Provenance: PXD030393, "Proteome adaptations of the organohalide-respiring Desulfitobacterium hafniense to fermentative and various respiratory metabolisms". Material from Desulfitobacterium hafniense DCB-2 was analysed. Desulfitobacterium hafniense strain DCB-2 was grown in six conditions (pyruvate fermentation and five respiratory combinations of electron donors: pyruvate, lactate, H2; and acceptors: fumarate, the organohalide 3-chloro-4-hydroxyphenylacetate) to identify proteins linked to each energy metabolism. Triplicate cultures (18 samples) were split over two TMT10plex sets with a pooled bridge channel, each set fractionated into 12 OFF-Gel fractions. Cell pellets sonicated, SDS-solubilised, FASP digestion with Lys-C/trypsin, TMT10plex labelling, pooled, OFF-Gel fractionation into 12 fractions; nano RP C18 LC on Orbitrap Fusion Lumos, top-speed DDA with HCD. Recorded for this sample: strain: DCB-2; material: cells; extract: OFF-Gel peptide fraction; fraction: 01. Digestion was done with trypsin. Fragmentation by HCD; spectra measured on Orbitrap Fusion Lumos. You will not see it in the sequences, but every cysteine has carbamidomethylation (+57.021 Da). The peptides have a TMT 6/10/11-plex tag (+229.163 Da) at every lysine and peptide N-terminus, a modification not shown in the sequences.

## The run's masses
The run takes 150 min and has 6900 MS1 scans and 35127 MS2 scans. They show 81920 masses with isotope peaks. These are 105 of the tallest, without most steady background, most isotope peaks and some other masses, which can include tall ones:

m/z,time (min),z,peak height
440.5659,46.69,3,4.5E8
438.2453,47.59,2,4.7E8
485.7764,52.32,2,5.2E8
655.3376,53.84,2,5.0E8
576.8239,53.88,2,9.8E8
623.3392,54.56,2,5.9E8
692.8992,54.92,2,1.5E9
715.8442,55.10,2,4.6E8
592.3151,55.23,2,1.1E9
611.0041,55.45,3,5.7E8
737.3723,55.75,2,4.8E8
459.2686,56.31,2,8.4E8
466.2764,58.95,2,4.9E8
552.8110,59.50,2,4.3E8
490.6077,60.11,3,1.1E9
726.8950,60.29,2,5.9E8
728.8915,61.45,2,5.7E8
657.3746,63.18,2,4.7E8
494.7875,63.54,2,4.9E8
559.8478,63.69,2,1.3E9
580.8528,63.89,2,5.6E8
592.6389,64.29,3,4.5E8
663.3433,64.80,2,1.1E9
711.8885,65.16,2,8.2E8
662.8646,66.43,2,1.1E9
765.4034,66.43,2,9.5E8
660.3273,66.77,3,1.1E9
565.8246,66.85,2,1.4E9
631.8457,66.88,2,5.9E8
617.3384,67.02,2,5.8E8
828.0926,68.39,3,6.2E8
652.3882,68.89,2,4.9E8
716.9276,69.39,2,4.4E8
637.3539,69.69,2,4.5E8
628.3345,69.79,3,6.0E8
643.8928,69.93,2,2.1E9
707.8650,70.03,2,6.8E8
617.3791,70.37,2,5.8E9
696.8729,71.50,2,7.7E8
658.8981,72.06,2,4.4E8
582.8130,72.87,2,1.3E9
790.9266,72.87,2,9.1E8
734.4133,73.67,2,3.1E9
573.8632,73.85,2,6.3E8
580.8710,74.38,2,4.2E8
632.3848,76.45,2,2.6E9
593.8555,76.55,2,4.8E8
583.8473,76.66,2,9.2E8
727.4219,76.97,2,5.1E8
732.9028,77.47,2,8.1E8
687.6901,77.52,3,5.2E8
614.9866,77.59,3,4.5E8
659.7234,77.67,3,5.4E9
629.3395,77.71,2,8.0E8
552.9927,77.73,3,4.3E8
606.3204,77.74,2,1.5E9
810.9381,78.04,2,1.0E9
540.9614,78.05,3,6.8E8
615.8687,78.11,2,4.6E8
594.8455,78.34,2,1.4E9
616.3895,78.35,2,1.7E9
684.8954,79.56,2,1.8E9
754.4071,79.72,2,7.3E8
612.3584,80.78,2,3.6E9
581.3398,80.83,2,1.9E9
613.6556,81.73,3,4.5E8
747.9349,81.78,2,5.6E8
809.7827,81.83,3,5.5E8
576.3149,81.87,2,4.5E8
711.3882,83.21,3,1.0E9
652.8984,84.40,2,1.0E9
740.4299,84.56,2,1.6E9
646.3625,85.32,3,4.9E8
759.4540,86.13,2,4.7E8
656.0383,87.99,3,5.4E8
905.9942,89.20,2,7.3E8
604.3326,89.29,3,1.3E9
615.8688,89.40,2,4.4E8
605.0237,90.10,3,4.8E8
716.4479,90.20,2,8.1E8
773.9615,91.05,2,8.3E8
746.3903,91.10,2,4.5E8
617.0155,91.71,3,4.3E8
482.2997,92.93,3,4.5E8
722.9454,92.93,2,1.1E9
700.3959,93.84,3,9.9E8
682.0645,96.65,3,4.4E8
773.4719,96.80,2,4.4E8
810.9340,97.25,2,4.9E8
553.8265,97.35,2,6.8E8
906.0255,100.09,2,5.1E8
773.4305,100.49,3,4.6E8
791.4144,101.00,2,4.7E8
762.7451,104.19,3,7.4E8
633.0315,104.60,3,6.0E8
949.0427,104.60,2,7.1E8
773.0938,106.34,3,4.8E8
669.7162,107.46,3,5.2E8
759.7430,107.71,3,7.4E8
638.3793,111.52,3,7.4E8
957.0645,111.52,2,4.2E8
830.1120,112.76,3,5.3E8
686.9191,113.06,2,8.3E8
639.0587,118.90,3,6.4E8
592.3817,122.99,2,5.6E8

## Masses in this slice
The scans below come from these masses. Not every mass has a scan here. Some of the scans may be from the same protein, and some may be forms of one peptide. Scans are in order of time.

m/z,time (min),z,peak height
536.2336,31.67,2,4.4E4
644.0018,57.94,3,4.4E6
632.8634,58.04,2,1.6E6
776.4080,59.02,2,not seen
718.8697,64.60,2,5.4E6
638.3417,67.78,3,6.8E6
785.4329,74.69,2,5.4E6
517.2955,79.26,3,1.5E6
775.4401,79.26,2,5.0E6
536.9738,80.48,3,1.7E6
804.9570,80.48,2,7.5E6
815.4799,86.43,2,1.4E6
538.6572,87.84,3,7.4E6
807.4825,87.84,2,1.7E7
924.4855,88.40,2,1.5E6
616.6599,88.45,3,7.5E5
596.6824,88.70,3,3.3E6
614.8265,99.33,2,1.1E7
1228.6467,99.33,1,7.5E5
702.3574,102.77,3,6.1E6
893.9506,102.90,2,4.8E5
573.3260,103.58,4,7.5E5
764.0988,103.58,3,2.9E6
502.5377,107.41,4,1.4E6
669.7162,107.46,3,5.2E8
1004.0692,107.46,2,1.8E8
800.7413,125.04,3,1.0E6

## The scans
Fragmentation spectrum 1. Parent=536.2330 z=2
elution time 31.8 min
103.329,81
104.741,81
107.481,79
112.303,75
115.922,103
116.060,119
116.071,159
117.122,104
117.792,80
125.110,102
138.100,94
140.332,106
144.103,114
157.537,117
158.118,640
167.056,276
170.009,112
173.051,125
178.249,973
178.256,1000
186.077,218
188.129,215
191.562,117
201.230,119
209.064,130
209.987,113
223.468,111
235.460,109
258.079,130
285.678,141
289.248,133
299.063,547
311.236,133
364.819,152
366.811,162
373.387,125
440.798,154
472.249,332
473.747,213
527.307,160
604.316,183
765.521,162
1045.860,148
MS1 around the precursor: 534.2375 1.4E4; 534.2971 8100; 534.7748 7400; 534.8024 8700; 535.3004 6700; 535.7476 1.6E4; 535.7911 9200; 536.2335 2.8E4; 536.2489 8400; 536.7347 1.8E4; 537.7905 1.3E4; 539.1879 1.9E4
Fragment assignments: no ion series assigned
ID: no peptide assigned

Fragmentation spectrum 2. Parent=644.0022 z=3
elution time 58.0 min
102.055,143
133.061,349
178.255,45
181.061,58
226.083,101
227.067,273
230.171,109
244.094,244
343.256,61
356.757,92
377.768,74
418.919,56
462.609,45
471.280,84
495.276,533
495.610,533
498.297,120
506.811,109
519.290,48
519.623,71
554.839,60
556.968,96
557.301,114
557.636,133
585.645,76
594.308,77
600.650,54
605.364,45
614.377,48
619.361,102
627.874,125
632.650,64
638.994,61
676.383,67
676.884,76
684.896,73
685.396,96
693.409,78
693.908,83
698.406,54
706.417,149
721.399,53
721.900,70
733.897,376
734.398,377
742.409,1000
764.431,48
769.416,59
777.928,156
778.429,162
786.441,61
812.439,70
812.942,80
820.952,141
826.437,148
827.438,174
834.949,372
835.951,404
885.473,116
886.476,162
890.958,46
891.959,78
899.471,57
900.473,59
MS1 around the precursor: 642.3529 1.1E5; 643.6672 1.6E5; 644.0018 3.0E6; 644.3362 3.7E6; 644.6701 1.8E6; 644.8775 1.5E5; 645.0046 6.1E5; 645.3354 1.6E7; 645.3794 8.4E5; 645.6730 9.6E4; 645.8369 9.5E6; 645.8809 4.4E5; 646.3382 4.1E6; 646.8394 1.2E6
Fragment assignments: y1 +N (133.061); b1 +I (343.256); b4(2+) +VRR (377.768); b6(2+) +EE (506.811); b8(2+) +LE (627.874); b10(2+) +GG (684.896); b11(2+) +D (742.409); b12(2+) +A (777.928); b13(2+) +N (834.949); b14(2+) +E (899.471); y2-H2O (244.094); b6-NH3(2+) (498.297); b7-NH3(2+) (554.839); b8-NH3(2+) (619.361); b10-NH3(2+) (676.383); b11-NH3(2+) (733.897); b12-NH3(2+) (769.416); b13-NH3(2+) (826.437); b14-NH3(2+) (890.958); immonium E (102.055); whole tag (230.171); b10-NH3(2+) 13C (676.884); b10(2+) 13C (685.396); b11-NH3(2+) 13C (734.398); b12(2+) 13C (778.429)
ID: IVRREELEGGDANEN 99%
Protein: Large ribosomal subunit protein uL16 (rplP, B8G1X3)

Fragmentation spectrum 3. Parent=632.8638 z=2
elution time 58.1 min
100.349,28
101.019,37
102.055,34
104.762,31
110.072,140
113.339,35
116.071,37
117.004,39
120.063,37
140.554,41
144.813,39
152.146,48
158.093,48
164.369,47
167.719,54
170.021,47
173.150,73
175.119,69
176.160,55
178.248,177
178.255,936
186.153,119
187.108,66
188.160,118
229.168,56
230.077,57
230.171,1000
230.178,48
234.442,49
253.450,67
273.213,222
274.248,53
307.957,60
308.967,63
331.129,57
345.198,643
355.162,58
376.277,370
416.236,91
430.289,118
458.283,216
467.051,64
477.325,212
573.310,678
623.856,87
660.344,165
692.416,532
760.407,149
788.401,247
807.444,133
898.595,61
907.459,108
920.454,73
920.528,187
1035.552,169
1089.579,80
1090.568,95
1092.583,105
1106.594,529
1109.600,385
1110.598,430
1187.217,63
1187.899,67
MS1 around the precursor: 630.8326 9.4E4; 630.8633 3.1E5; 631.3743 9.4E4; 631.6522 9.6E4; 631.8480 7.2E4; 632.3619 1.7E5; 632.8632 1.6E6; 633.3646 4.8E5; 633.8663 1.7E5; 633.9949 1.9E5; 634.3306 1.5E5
Fragment assignments: y1 +K (376.277); y2 +T (477.325); y4 +SQ (692.416); y5 +D (807.444); y6 +L (920.528); b1 +D (345.198); b2 +L (458.283); b3 +D (573.310); b4 +S (660.344); b5 +Q (788.401); a2 (430.289); a5 (760.407); precursor-H2O(2+) (623.856); internal DSQ (331.129); whole tag (230.171)
ID: DLDSQTK 99%
Protein: Type I restriction enzyme endonuclease subunit (Dhaf_3955, B8FSI0)

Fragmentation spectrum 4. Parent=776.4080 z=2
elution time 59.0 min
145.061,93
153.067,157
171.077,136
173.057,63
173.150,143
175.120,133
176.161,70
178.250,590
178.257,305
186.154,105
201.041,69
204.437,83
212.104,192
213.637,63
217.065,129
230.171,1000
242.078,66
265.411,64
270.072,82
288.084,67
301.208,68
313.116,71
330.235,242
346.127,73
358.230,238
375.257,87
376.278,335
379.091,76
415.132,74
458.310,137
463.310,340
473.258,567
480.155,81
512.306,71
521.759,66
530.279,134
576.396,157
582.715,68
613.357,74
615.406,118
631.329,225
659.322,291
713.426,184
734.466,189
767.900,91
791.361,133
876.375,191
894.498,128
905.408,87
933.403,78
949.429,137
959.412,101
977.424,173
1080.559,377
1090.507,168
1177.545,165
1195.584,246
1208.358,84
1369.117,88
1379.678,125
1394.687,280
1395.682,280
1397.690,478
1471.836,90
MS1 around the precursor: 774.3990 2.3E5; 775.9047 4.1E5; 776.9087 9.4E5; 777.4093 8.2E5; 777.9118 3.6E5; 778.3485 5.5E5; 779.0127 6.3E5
Fragment assignments: no ion series assigned
ID: unassigned

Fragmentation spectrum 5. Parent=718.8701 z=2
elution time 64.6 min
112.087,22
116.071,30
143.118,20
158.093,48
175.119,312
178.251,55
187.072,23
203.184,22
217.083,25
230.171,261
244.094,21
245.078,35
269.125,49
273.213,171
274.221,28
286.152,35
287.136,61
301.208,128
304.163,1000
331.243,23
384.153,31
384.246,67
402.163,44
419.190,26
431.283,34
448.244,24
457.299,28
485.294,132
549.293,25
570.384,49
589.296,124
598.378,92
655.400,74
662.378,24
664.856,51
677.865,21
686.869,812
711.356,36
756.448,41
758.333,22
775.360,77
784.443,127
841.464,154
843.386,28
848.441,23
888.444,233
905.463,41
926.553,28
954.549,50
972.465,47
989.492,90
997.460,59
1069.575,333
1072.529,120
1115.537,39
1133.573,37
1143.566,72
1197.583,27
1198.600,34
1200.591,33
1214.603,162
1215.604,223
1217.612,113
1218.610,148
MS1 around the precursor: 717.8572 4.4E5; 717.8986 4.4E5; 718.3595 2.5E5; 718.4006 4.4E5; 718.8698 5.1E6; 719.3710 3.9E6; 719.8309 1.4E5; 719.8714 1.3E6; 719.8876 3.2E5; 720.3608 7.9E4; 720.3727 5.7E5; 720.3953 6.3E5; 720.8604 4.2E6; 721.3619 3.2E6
Fragment assignments: y1 +R (175.119); y2 +E (304.163); y3 +D (419.190); y5 +GI (589.296); y7 +GE (775.360); y8 +I (888.444); y9 +T (989.492); b1 +A (301.208); b2 +M[Oxidation] (448.244); b3 +T (549.293); b4 +I (662.378); b6 +GE (848.441); b7 +G (905.463); b9 +ID (1133.573); y1-NH3 (158.093); y2-H2O (286.152); y2-NH3 (287.136); y3-NH3 (402.163); y7-NH3 (758.333); y9-NH3 (972.465); y10-CH4SO (1072.529); b2-CH4SO (384.246); b3-CH4SO (485.294); b4-CH4SO (598.378); b5-CH4SO (655.400); b6-CH4SO (784.443); b7-CH4SO (841.464); b8-CH4SO (954.549); b9-CH4SO (1069.575); a1 (273.213); precursor-CH4SO(2+) (686.869); internal GE (187.072); internal DE-CO (217.083); internal GEG (244.094); internal DE (245.078); immonium R-NH3 (112.087); whole tag (230.171)
ID: AM[Oxidation]TIGEGIDER 99%
Protein: Vitamin B12 dependent methionine synthase activation region (Dhaf_3878, B8FSA6)

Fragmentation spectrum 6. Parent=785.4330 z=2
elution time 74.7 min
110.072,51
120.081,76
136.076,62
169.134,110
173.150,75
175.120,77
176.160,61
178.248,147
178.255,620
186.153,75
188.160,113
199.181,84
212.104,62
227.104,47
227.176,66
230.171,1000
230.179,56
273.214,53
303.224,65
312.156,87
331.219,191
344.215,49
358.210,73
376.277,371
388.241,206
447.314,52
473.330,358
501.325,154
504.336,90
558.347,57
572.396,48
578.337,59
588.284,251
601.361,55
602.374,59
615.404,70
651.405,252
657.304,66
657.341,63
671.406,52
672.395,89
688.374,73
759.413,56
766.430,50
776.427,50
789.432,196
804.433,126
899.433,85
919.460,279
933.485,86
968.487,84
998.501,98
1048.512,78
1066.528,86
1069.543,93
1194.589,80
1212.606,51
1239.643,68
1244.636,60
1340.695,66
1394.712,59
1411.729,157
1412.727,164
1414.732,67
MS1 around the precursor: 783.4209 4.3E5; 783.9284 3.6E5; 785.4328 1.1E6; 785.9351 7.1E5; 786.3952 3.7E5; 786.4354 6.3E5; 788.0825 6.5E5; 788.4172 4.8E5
Fragment assignments: y1 +K (376.277); y2 +Q (504.336); y3 +F (651.405); y4 +D (766.430); y6 +SD (968.487); y7 +T (1069.543); y9 +GI (1239.643); b1 +T (331.219); b2 +G (388.241); b3 +I (501.325); b4 +T (602.374); b6 +SD (804.433); b7 +D (919.460); b8 +F (1066.528); b9 +Q (1194.589); b8-H2O (1048.512); a1 (303.224); a3 (473.330); precursor-H2O(2+) (776.427); immonium F (120.081); whole tag (230.171)
ID: TGITSDDFQK 99%
Protein: Protein DltD (Dhaf_0168, B8FZF3)

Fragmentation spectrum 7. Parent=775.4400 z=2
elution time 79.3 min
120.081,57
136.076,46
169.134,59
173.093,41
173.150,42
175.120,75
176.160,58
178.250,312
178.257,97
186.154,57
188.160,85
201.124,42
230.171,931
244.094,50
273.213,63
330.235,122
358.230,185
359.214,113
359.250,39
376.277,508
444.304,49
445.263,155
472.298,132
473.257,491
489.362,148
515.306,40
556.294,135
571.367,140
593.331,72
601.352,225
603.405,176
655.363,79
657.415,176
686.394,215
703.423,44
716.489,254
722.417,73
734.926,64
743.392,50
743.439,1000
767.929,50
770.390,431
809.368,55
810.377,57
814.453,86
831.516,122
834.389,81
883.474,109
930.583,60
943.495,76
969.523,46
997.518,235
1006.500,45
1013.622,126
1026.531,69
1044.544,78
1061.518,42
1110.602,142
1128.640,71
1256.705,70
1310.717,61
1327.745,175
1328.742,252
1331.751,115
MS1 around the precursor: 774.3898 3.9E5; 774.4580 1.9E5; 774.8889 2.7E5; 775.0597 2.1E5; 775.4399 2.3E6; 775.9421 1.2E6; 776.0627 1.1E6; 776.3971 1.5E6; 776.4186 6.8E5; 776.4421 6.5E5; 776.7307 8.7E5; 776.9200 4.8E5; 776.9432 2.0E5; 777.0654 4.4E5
Fragment assignments: y1 +K (376.277); y2 +I (489.362); y3 +N (603.405); y4 +L (716.489); y5 +D (831.516); y6 +V (930.583); b1 +Q (358.230); b2 +D (473.257); b5 +M[Oxidation]VD (834.389); b7 +LN (1061.518); y1-NH3 (359.250); y7-CH4SO (1013.622); b3-CH4SO (556.294); b4-CH4SO (655.363); b5-CH4SO (770.390); b6-CH4SO (883.474); b7-CH4SO (997.518); b8-CH4SO (1110.602); a1 (330.235); a2 (445.263); precursor-CH4SO(2+) (743.439); whole tag (230.171)
ID: QDM[Oxidation]VDLNIK 99%
Protein: Vitamin B12 dependent methionine synthase activation region (Dhaf_3878, B8FSA6)
Likely interfering peptide: ELVDQETVSSPVGCGCK [z=3] - b2 (472.298); b3 (571.367); y3 (593.331); b4 (686.394); b5 (814.453); b6 (943.495); y7 (1006.500); b7 (1044.544)

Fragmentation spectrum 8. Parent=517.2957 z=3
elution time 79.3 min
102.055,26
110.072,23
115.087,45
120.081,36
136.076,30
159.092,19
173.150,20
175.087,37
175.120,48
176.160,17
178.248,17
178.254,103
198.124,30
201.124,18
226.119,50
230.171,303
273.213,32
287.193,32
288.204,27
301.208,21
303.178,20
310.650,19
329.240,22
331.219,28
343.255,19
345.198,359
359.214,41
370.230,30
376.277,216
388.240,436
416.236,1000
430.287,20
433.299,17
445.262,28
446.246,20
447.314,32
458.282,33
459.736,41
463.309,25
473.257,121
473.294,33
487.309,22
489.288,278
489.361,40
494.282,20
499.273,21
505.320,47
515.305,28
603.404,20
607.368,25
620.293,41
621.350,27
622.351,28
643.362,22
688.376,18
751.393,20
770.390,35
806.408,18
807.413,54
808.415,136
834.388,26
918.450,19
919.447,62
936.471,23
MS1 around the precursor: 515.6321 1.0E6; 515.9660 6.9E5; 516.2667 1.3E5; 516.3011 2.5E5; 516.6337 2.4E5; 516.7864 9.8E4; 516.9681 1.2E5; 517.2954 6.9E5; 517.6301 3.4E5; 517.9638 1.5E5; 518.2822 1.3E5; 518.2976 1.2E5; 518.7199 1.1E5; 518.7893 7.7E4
The same neutral mass as scan 7, in a different charge state and at about the same time. Shared peaks include that scan's b2, b5, y1, y2 and y3.
Fragment assignments: y1 +K (376.277); y2 +I (489.361); y3 +N (603.404); b2 +QD (473.257); b3 +M[Oxidation] (620.293); b5 +VD (834.388); b5-CH4SO (770.390); a2 (445.262); whole tag (230.171)
ID: QDM[Oxidation]VDLNIK 90%
Protein: Vitamin B12 dependent methionine synthase activation region (Dhaf_3878, B8FSA6)

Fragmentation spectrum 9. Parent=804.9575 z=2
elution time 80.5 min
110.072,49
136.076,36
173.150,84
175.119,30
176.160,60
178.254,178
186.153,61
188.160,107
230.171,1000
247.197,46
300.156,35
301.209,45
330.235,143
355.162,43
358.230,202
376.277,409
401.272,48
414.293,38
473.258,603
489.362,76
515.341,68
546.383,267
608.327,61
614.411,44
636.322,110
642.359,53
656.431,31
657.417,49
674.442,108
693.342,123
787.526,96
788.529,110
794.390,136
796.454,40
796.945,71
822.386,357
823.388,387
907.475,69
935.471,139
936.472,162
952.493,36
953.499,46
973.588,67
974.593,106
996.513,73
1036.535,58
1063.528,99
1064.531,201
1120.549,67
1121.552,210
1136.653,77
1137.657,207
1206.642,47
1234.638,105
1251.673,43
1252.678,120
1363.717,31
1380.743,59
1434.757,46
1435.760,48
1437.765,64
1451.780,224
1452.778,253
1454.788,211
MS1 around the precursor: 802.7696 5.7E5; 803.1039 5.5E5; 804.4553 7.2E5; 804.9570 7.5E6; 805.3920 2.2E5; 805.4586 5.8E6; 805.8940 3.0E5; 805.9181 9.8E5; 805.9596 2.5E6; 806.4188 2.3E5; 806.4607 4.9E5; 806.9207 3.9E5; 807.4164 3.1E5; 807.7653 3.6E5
Fragment assignments: y1 +K (376.277); y2 +L (489.362); y3 +G (546.383); y4 +Q (674.442); y5 +L (787.526); y7 +GE (973.588); y8 +Y (1136.653); y9 +D (1251.673); b1 +Q (358.230); b2 +D (473.258); b3 +Y (636.322); b4 +G (693.342); b5 +E (822.386); b6 +L (935.471); b7 +Q (1063.528); b8 +G (1120.549); y4-H2O (656.431); y4-NH3 (657.417); a1 (330.235); a3 (608.327); a5 (794.390); a6 (907.475); internal GEL (300.156); immonium Y (136.076); whole tag (230.171); b6 13C (936.472)
ID: QDYGELQGLK 99%
Protein: Cob(I)alamin adenosyltransferase (Dhaf_3008, B8FYV8)

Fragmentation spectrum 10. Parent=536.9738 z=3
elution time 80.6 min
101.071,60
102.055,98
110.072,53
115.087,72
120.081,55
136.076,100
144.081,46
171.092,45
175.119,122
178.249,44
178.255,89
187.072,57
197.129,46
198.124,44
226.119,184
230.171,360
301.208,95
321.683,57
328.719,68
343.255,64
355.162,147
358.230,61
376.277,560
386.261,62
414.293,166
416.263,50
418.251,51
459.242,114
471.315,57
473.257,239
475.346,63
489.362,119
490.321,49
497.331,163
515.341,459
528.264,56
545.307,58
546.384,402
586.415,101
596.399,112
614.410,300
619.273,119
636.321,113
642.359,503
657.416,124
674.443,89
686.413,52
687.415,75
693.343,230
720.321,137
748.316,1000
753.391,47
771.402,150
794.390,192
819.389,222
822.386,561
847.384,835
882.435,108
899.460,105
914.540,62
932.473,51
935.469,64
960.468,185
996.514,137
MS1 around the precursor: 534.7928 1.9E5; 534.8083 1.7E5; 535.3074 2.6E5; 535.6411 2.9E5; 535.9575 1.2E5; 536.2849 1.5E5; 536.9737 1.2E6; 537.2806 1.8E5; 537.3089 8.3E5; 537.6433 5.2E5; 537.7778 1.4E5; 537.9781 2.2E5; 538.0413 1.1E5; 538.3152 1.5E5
The same neutral mass as scan 9, in a different charge state and at about the same time. Recurring here: that scan's b3, b4, b5, b6, y1, y2, y3 and y4.
Fragment assignments: y1 +K (376.277); y2 +L (489.362); y3 +G (546.384); y4 +Q (674.443); b1 +Q (358.230); b2 +D (473.257); b3 +Y (636.321); b4 +G (693.343); b5 +E (822.386); b6 +L (935.469); y4-NH3 (657.416); a5 (794.390); immonium Q (101.071); immonium E (102.055); immonium Y (136.076); whole tag (230.171)
ID: QDYGELQGLK 99%
Protein: Cob(I)alamin adenosyltransferase (Dhaf_3008, B8FYV8)

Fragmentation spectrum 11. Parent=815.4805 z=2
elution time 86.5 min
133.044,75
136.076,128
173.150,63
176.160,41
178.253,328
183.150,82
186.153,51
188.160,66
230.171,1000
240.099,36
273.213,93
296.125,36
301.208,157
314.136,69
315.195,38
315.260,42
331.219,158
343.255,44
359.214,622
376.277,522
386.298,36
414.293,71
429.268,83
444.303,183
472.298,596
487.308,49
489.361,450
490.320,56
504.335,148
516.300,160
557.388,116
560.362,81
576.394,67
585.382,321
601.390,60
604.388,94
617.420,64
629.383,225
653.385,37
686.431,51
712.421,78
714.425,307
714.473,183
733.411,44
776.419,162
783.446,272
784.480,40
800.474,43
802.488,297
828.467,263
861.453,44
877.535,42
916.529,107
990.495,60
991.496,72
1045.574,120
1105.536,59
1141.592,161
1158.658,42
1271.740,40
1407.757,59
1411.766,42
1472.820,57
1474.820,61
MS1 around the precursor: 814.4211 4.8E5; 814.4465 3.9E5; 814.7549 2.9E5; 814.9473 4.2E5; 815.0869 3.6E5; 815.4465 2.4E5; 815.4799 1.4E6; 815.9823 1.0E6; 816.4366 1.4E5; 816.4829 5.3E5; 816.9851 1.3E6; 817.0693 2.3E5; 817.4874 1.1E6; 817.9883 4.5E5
Fragment assignments: y1 +K (376.277); y2 +I (489.361); y3 +D (604.388); y5 +PT (802.488); y6 +N (916.529); y7 +E (1045.574); y8 +I (1158.658); y9 +L (1271.740); b1 +E (359.214); b2 +L (472.298); b3 +I (585.382); b4 +E (714.425); b5 +N (828.467); b8 +PTD (1141.592); y5-H2O (784.480); a1 (331.219); a2 (444.303); a3 (557.388); a4 (686.431); a5 (800.474); internal PTD-H2O (296.125); internal PTD (314.136); whole tag (230.171)
ID: ELIENPTDIK 99%
Protein: Type I restriction enzyme endonuclease subunit (Dhaf_3955, B8FSI0)

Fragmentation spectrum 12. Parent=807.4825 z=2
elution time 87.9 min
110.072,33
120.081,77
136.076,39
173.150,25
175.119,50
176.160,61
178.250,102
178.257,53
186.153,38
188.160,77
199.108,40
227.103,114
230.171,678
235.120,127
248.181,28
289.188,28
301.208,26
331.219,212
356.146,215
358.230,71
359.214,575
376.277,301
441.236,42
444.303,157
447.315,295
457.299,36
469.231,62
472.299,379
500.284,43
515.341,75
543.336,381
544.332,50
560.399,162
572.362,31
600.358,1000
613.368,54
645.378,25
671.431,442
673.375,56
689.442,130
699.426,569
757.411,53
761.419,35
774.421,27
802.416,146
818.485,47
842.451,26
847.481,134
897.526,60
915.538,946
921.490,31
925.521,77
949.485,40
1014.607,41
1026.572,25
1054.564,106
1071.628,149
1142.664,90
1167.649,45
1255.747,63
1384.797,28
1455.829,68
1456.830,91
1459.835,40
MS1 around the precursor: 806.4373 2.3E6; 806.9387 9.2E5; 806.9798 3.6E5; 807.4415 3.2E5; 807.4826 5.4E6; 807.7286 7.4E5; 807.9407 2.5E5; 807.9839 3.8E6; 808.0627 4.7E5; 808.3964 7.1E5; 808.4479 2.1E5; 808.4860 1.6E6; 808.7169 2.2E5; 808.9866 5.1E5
Fragment assignments: y1 +K (376.277); y2 +A (447.315); y3 +I (560.399); y4 +E (689.442); y5 +E (818.485); y6 +P (915.538); y7 +V (1014.607); y8 +G (1071.628); y9 +A (1142.664); y10 +L (1255.747); b1 +E (359.214); b2 +L (472.299); b3 +A (543.336); b4 +G (600.358); b5 +V (699.426); b7 +PE (925.521); b8 +E (1054.564); b9 +I (1167.649); y4-H2O (671.431); y6-H2O (897.526); a1 (331.219); a2 (444.303); a3 (515.341); a4 (572.362); a8 (1026.572); internal PE-CO (199.108); internal PE (227.103); internal PEE (356.146); internal PEEI (469.231); whole tag (230.171)
ID: ELAGVPEEIAK 99%
Protein: Large ribosomal subunit protein uL16 (rplP, B8G1X3)

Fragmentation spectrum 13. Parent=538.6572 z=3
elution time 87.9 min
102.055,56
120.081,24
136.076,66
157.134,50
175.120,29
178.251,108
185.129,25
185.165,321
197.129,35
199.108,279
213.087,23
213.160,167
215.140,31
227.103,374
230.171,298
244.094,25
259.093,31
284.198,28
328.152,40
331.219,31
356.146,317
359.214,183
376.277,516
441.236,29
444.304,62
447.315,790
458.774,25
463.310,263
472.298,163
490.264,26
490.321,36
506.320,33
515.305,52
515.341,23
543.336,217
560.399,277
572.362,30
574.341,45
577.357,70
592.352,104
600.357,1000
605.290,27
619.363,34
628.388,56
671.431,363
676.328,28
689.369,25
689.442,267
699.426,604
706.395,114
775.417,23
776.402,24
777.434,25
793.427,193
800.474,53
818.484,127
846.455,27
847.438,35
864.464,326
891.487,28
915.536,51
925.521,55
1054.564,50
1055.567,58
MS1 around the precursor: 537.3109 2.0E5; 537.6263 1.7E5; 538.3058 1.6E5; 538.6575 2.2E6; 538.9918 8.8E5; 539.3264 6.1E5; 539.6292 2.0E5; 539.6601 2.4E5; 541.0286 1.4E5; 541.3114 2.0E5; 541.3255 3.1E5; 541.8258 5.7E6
The same neutral mass as scan 12, in a different charge state and at about the same time. The peaks in common include scan 12's b7, b8, y1, y2, y3, y4, y5 and y6.
Fragment assignments: y1 +K (376.277); y2 +A (447.315); y3 +I (560.399); y4 +E (689.442); y5 +E (818.484); y6 +P (915.536); b1 +E (359.214); b2 +L (472.298); b3 +A (543.336); b4 +G (600.357); b5 +V (699.426); b7 +PE (925.521); b8 +E (1054.564); y4-H2O (671.431); y5-H2O (800.474); a1 (331.219); a2 (444.304); a3 (515.341); a4 (572.362); internal LA-CO (157.134); internal LA (185.129); internal VP (197.129); internal PE-CO (199.108); internal PE (227.103); internal EE (259.093); internal PEE (356.146); immonium E (102.055); whole tag (230.171); b8 13C (1055.567)
ID: ELAGVPEEIAK 99%
Protein: Large ribosomal subunit protein uL16 (rplP, B8G1X3)

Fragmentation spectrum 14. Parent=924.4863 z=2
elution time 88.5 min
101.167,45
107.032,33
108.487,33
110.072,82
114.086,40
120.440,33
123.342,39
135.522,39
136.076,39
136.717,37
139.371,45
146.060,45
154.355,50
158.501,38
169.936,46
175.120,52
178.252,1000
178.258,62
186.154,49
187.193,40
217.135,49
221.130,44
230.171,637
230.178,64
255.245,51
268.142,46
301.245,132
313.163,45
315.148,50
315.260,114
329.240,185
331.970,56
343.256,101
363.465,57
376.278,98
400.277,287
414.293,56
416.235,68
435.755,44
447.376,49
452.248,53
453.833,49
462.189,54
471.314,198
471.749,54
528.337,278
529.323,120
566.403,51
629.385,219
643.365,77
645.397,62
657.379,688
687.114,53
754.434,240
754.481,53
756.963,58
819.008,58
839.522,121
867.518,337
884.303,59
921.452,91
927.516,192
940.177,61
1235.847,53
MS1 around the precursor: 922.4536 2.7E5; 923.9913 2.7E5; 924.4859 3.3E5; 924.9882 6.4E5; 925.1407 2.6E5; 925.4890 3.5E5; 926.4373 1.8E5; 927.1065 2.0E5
Fragment assignments: y1 +K (376.278); y6 (927.516); b1 +I (343.256); b2 +A (414.293); b3 +D (529.323); b4 +N (643.365); b6 +YD (921.452); a1 (315.260); immonium Y (136.076); whole tag (230.171)
ID: IADNYDPSFGYK 90%
Protein: Protein DltD (Dhaf_0168, B8FZF3)

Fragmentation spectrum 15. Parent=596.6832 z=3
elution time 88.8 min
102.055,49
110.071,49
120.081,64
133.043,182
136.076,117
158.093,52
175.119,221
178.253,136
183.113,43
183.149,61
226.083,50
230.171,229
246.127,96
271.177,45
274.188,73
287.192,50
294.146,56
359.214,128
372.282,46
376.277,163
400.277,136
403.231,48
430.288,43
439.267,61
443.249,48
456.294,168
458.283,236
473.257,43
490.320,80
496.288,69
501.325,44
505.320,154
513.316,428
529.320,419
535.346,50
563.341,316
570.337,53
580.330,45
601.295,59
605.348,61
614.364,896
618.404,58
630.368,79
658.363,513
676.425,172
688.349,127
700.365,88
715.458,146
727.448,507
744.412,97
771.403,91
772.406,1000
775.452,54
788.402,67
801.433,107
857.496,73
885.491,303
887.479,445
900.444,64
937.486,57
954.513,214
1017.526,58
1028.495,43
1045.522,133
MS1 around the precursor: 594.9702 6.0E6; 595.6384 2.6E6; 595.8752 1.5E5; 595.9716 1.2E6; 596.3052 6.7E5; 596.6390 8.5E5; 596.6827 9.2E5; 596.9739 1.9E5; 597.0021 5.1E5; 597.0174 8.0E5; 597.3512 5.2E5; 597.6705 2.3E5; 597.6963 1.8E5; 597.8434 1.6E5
Fragment assignments: y1 +K (376.277); y2 +N (490.320); y3 +D (605.348); y5 +GI (775.452); y10(3+) (439.267); b1 +G (287.192); b3 +AD (473.257); b5 +NT (688.349); b6 +L (801.433); y6-NH3 (857.496); whole tag (230.171)
ID: GADNTLIVGIDNK 90%
Protein: Type I restriction enzyme endonuclease subunit (Dhaf_3955, B8FSI0)

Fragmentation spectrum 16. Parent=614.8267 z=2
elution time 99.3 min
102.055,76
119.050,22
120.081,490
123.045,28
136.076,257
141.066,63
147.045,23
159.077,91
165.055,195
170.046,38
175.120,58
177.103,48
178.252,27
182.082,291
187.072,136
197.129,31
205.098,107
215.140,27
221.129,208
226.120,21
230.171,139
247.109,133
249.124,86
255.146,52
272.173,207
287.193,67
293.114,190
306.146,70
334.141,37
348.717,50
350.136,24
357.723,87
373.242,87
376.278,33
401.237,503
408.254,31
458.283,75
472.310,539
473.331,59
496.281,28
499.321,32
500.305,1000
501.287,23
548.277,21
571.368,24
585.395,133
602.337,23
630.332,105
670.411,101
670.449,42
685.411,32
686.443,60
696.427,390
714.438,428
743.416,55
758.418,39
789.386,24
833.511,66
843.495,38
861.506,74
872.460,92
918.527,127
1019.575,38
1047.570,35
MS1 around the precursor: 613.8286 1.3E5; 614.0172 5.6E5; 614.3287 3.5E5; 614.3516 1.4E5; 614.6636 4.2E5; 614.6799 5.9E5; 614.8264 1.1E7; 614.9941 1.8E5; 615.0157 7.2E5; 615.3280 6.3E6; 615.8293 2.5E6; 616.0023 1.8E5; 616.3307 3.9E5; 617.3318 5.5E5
Fragment assignments: y1 +Y (182.082); b1 +G (287.193); b2 +N (401.237); b3 +V (500.305); b5 +IT (714.438); b6 +F (861.506); b7 +G (918.527); b8 +E (1047.570); y2-H2O (293.114); y3-H2O (350.136); b5-H2O (696.427); b6-H2O (843.495); a2 (373.242); a3 (472.310); a5 (686.443); a6 (833.511); a8 (1019.575); internal GE-CO (159.077); internal FG-CO (177.103); internal GE (187.072); internal IT-H2O (197.129); internal FG (205.098); internal IT (215.140); internal TF-CO (221.129); internal TF (249.124); internal TFG (306.146); internal FGE (334.141); immonium E (102.055); immonium F (120.081); immonium Y (136.076); whole tag (230.171)
ID: GNVITFGEY 99%
Protein: Large ribosomal subunit protein uL16 (rplP, B8G1X3)

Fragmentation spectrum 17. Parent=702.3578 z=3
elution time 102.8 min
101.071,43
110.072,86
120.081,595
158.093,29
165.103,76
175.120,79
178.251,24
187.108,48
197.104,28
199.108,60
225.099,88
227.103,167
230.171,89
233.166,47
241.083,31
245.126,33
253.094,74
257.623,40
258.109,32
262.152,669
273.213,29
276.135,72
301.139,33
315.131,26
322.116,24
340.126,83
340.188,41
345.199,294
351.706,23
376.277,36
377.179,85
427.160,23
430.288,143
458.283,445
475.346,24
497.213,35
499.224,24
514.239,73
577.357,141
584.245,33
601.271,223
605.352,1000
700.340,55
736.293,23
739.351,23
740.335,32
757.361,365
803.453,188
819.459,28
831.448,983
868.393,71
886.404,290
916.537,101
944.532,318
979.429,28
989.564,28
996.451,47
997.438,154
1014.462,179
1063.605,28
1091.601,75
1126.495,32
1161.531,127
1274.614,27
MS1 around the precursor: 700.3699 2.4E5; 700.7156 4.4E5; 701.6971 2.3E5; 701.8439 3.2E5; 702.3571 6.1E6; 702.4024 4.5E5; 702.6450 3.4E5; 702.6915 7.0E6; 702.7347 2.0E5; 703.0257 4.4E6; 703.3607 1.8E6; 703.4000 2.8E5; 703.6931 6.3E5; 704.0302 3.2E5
Fragment assignments: y1 +R (175.120); y2 +S (262.152); y3 +D (377.179); y4 +H (514.239); y4(2+) (257.623); y5 +S (601.271); y5(2+) (301.139); y6 +V (700.340); y7 +G (757.361); y8 +E (886.404); y9 +Q (1014.462); y10 +F (1161.531); y11 +L (1274.614); b1 +D (345.199); b2 +I (458.283); b3 +F (605.352); b5 +PE (831.448); b6 +L (944.532); b7 +F (1091.601); y1-NH3 (158.093); y2-NH3 (245.126); y4-NH3 (497.213); y5-NH3 (584.245); y7-H2O (739.351); y7-NH3 (740.335); y8-H2O (868.393); y9-H2O (996.451); y9-NH3 (997.438); y9-NH3(2+) (499.224); a2 (430.288); a3 (577.357); a5 (803.453); a6 (916.537); a7 (1063.605); internal VS (187.108); internal SH-CO (197.104); internal PE-CO (199.108); internal SH (225.099); internal PE (227.103); internal HD (253.094); internal QE (258.109); internal FQ (276.135); internal QEG (315.131); internal SHD-H2O (322.116); internal SHD (340.126); internal PEL (340.188); internal SHDS (427.160); immonium Q (101.071); immonium H (110.072); immonium F (120.081); whole tag (230.171)
ID: DIFPELFQEGVSHDSR 99%
Protein: tRNA pseudouridine synthase A (truA, B8FTY6)

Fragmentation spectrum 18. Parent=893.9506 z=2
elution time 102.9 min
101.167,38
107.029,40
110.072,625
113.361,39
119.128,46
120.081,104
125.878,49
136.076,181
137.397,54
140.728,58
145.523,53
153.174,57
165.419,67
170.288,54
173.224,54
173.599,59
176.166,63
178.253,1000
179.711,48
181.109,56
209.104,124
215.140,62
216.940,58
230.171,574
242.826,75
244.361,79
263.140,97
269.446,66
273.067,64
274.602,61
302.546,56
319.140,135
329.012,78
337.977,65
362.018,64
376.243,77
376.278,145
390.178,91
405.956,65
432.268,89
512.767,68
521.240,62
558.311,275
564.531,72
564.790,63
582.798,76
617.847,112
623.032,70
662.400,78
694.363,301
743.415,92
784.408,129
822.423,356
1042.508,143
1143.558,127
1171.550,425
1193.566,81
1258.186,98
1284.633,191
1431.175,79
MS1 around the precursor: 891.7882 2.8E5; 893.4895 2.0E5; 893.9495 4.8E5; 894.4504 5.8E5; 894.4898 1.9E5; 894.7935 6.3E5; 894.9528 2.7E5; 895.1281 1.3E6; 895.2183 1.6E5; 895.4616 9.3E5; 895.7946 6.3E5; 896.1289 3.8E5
Fragment assignments: y3 +HAY (390.178); b2 +TT (432.268); b4 +FD (694.363); b5 +Q (822.423); b7 +YG (1042.508); b8 +E (1171.550); b9 +L (1284.633); y7-H2O (784.408); a8 (1143.558); immonium H (110.072); immonium F (120.081); immonium Y (136.076); whole tag (230.171)
ID: TTFDQYGELLHAY 95%
Protein: Type I restriction enzyme endonuclease subunit (Dhaf_3955, B8FSI0)

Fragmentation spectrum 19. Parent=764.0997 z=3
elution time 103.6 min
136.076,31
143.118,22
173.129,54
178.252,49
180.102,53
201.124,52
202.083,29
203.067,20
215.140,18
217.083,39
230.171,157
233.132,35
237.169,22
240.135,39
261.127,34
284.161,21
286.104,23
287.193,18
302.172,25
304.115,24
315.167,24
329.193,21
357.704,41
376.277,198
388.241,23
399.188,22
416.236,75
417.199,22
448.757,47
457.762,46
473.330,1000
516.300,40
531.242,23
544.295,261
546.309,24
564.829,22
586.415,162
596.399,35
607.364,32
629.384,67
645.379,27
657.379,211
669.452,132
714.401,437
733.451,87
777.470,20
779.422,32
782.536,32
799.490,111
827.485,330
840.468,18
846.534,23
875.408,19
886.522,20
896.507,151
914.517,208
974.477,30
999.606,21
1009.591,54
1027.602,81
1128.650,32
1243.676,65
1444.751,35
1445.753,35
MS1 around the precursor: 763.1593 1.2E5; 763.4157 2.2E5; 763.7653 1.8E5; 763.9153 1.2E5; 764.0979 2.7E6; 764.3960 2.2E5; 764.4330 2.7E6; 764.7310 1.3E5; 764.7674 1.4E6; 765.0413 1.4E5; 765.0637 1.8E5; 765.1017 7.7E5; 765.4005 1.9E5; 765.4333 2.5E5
Fragment assignments: y1 +K (376.277); y2 +P (473.330); y2(2+) (237.169); y3 +L (586.415); y4 +M[Oxidation] (733.451); y5 +L (846.534); b1 +G (287.193); b2 +E (416.236); b3 +Q (544.295); b4 +I (657.379); b5 +G (714.401); b6 +I (827.485); b7 +S (914.517); b8 +L (1027.602); b9 +T (1128.650); b10 +D (1243.676); b12 +SN (1444.751); y4-CH4SO (669.452); y5-CH4SO (782.536); b7-H2O (896.507); b8-H2O (1009.591); a2 (388.241); a3 (516.300); a4 (629.384); a6 (799.490); a7 (886.522); a8 (999.606); internal IS-CO (173.129); internal IS (201.124); internal SN (202.083); internal DS (203.067); internal LT (215.140); internal TD (217.083); internal LM[Oxidation]-CO (233.132); internal LM[Oxidation] (261.127); internal SLT-H2O (284.161); internal TDS-H2O (286.104); internal SLT (302.172); internal TDS (304.115); internal SNL (315.167); internal SLTD (417.199); whole tag (230.171); b12 13C (1445.753)
ID: GEQIGISLTDSNLM[Oxidation]LPK 99%
Protein: Vitamin B12 dependent methionine synthase activation region (Dhaf_3878, B8FSA6)

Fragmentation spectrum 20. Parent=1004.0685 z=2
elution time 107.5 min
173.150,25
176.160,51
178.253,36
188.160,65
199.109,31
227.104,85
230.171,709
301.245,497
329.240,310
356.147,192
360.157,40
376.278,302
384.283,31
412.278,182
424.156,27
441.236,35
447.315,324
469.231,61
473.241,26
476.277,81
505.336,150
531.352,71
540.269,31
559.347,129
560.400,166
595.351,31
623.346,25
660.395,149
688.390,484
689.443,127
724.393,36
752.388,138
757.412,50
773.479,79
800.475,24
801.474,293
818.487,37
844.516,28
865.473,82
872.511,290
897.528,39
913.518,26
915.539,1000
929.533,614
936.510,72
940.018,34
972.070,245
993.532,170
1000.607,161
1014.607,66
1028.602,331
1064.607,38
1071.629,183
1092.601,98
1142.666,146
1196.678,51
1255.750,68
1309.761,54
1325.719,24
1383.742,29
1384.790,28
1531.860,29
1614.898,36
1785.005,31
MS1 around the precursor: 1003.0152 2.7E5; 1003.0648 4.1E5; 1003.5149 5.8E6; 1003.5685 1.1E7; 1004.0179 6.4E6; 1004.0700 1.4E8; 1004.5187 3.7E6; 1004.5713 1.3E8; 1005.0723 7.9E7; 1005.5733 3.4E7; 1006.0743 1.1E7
Against scan 12, the neutral mass is about 393.17 Da heavier. The peaks in common include scan 12's y3, y4, y5, y6, y7, y8, y9 and y10. Shifted by that mass: scan 12's b1 to 752.388 (b4 here), b2 to 865.473 (b5 here), b3 to 936.510 (b6 here), b4 to 993.532 (b7 here), b5 to 1092.601 (b8 here).
Fragment assignments: y1 +K (376.278); y2 +A (447.315); y3 +I (560.400); y4 +E (689.443); y5 +E (818.487); y6 +P (915.539); y7 +V (1014.607); y8 +G (1071.629); y9 +A (1142.666); y10 +L (1255.750); y11 +E (1384.790); y12 +F (1531.860); b1 +V (329.240); b2 +M[Oxidation] (476.277); b3 +F (623.346); b4 +E (752.388); b5 +L (865.473); b6 +A (936.510); b7 +G (993.532); b8 +V (1092.601); y5-H2O (800.475); y6-H2O (897.528); y13-CH4SO (1614.898); b2-CH4SO (412.278); b3-CH4SO (559.347); b4-CH4SO (688.390); b5-CH4SO (801.474); b6-CH4SO (872.511); b7-CH4SO (929.533); b8-CH4SO (1028.602); b11-CH4SO (1383.742); a1 (301.245); a3 (595.351); a4 (724.393); a8 (1064.607); precursor-CH4SO(2+) (972.070); internal PE-CO (199.109); internal PE (227.104); internal PEE (356.147); internal M[Oxidation]FE (424.156); internal PEEI (469.231); internal PEEIA (540.269); whole tag (230.171)
ID: VM[Oxidation]FELAGVPEEIAK 99%
Protein: Large ribosomal subunit protein uL16 (rplP, B8G1X3)

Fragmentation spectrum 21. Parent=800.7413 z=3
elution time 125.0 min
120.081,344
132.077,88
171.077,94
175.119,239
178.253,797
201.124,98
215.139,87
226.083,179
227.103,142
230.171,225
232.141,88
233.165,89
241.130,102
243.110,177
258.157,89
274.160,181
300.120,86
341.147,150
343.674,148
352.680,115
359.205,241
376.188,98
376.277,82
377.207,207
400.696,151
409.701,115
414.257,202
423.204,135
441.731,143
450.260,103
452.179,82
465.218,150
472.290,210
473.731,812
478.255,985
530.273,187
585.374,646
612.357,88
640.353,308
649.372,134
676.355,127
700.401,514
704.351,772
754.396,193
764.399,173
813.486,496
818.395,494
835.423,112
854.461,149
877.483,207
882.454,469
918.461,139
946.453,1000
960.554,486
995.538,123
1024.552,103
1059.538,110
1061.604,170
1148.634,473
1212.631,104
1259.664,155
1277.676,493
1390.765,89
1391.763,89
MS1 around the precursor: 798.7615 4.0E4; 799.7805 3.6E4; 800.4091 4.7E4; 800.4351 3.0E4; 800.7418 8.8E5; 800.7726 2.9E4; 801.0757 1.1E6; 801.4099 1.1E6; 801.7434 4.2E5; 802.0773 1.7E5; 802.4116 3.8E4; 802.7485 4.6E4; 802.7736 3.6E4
Fragment assignments: y1 +R (175.119); y3 +TM[Oxidation] (423.204); y5 +IL (649.372); y6 +D (764.399); y7 +I (877.483); y8 +F (1024.552); y10 +ST (1212.631); b1 +M[Oxidation] (377.207); b2 +T (478.255); b4 +PE (704.351); b5 +N (818.395); b6 +Q (946.453); b7 +I (1059.538); y2-CH4SO (258.157); y3-CH4SO (359.205); y4-CH4SO (472.290); y5-CH4SO (585.374); y6-CH4SO (700.401); y7-CH4SO (813.486); y8-CH4SO (960.554); y9-CH4SO (1061.604); y10-CH4SO (1148.634); y11-CH4SO (1277.676); y12-CH4SO (1390.765); b2-CH4SO (414.257); b4-CH4SO (640.353); b5-CH4SO (754.396); b6-CH4SO (882.454); b7-CH4SO (995.538); a2 (450.260); a4 (676.355); a6 (918.461); internal PEN (341.147); internal FID (376.188); immonium F (120.081); whole tag (230.171); y12-CH4SO 13C (1391.763)
ID: M[Oxidation]TPENQIESTFIDILTM[Oxidation]R 99%
Protein: Type I restriction enzyme endonuclease subunit (Dhaf_3955, B8FSI0)

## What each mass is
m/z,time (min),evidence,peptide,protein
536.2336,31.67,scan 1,unknown,-
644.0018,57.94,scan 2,IVRREELEGGDANEN,rplP
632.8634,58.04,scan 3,DLDSQTK,Type I restriction enzyme endonuclease subunit (B8FSI0)
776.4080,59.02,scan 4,unknown,-
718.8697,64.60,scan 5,AM[Oxidation]TIGEGIDER,Vitamin B12 dependent methionine synthase activation region (B8FSA6)
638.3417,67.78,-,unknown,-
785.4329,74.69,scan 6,TGITSDDFQK,Protein DltD (B8FZF3)
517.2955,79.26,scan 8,QDM[Oxidation]VDLNIK,Vitamin B12 dependent methionine synthase activation region (B8FSA6)
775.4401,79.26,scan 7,QDM[Oxidation]VDLNIK,Vitamin B12 dependent methionine synthase activation region (B8FSA6)
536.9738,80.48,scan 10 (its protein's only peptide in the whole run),QDYGELQGLK,Cob(I)alamin adenosyltransferase (B8FYV8) (rests on one peptide)
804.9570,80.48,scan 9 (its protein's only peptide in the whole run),QDYGELQGLK,Cob(I)alamin adenosyltransferase (B8FYV8) (rests on one peptide)
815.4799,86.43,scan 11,ELIENPTDIK,Type I restriction enzyme endonuclease subunit (B8FSI0)
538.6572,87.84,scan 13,ELAGVPEEIAK,rplP
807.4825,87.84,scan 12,ELAGVPEEIAK,rplP
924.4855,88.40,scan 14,IADNYDPSFGYK,Protein DltD (B8FZF3)
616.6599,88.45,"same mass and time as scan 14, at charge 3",IADNYDPSFGYK,Protein DltD (B8FZF3)
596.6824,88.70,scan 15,GADNTLIVGIDNK,Type I restriction enzyme endonuclease subunit (B8FSI0)
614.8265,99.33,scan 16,GNVITFGEY,rplP
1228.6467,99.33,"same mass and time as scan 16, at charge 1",GNVITFGEY,rplP
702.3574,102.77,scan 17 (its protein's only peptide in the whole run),DIFPELFQEGVSHDSR,truA (rests on one peptide)
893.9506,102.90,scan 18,TTFDQYGELLHAY,Type I restriction enzyme endonuclease subunit (B8FSI0)
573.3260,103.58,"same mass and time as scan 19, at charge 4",GEQIGISLTDSNLM[Oxidation]LPK,Vitamin B12 dependent methionine synthase activation region (B8FSA6)
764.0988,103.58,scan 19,GEQIGISLTDSNLM[Oxidation]LPK,Vitamin B12 dependent methionine synthase activation region (B8FSA6)
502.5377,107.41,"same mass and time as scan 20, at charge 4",VM[Oxidation]FELAGVPEEIAK,rplP
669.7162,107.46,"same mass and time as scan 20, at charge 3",VM[Oxidation]FELAGVPEEIAK,rplP
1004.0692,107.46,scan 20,VM[Oxidation]FELAGVPEEIAK,rplP
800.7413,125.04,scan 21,M[Oxidation]TPENQIESTFIDILTM[Oxidation]R,Type I restriction enzyme endonuclease subunit (B8FSI0)

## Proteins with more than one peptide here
- Scans 2, 12, 13, 16 and 20: 4 peptides of Large ribosomal subunit protein uL16 (rplP, B8G1X3). These scans cover residues 24-32, 102-115 and 131-145 of its 145 residues.
- Scans 3, 11, 15, 18 and 21: 5 peptides of Type I restriction enzyme endonuclease subunit (Dhaf_3955, B8FSI0). These scans cover residues 1-18, 324-330, 349-361, 459-471 and 786-795 of its 1042 residues.
- Scans 5, 7, 8 and 19: 3 peptides of Vitamin B12 dependent methionine synthase activation region (Dhaf_3878, B8FSA6). These scans cover residues 34-42, 97-107 and 179-195 of its 236 residues.
- Scans 6 and 14: 2 peptides of Protein DltD (Dhaf_0168, B8FZF3). These scans cover residues 29-40 and 133-142 of its 399 residues.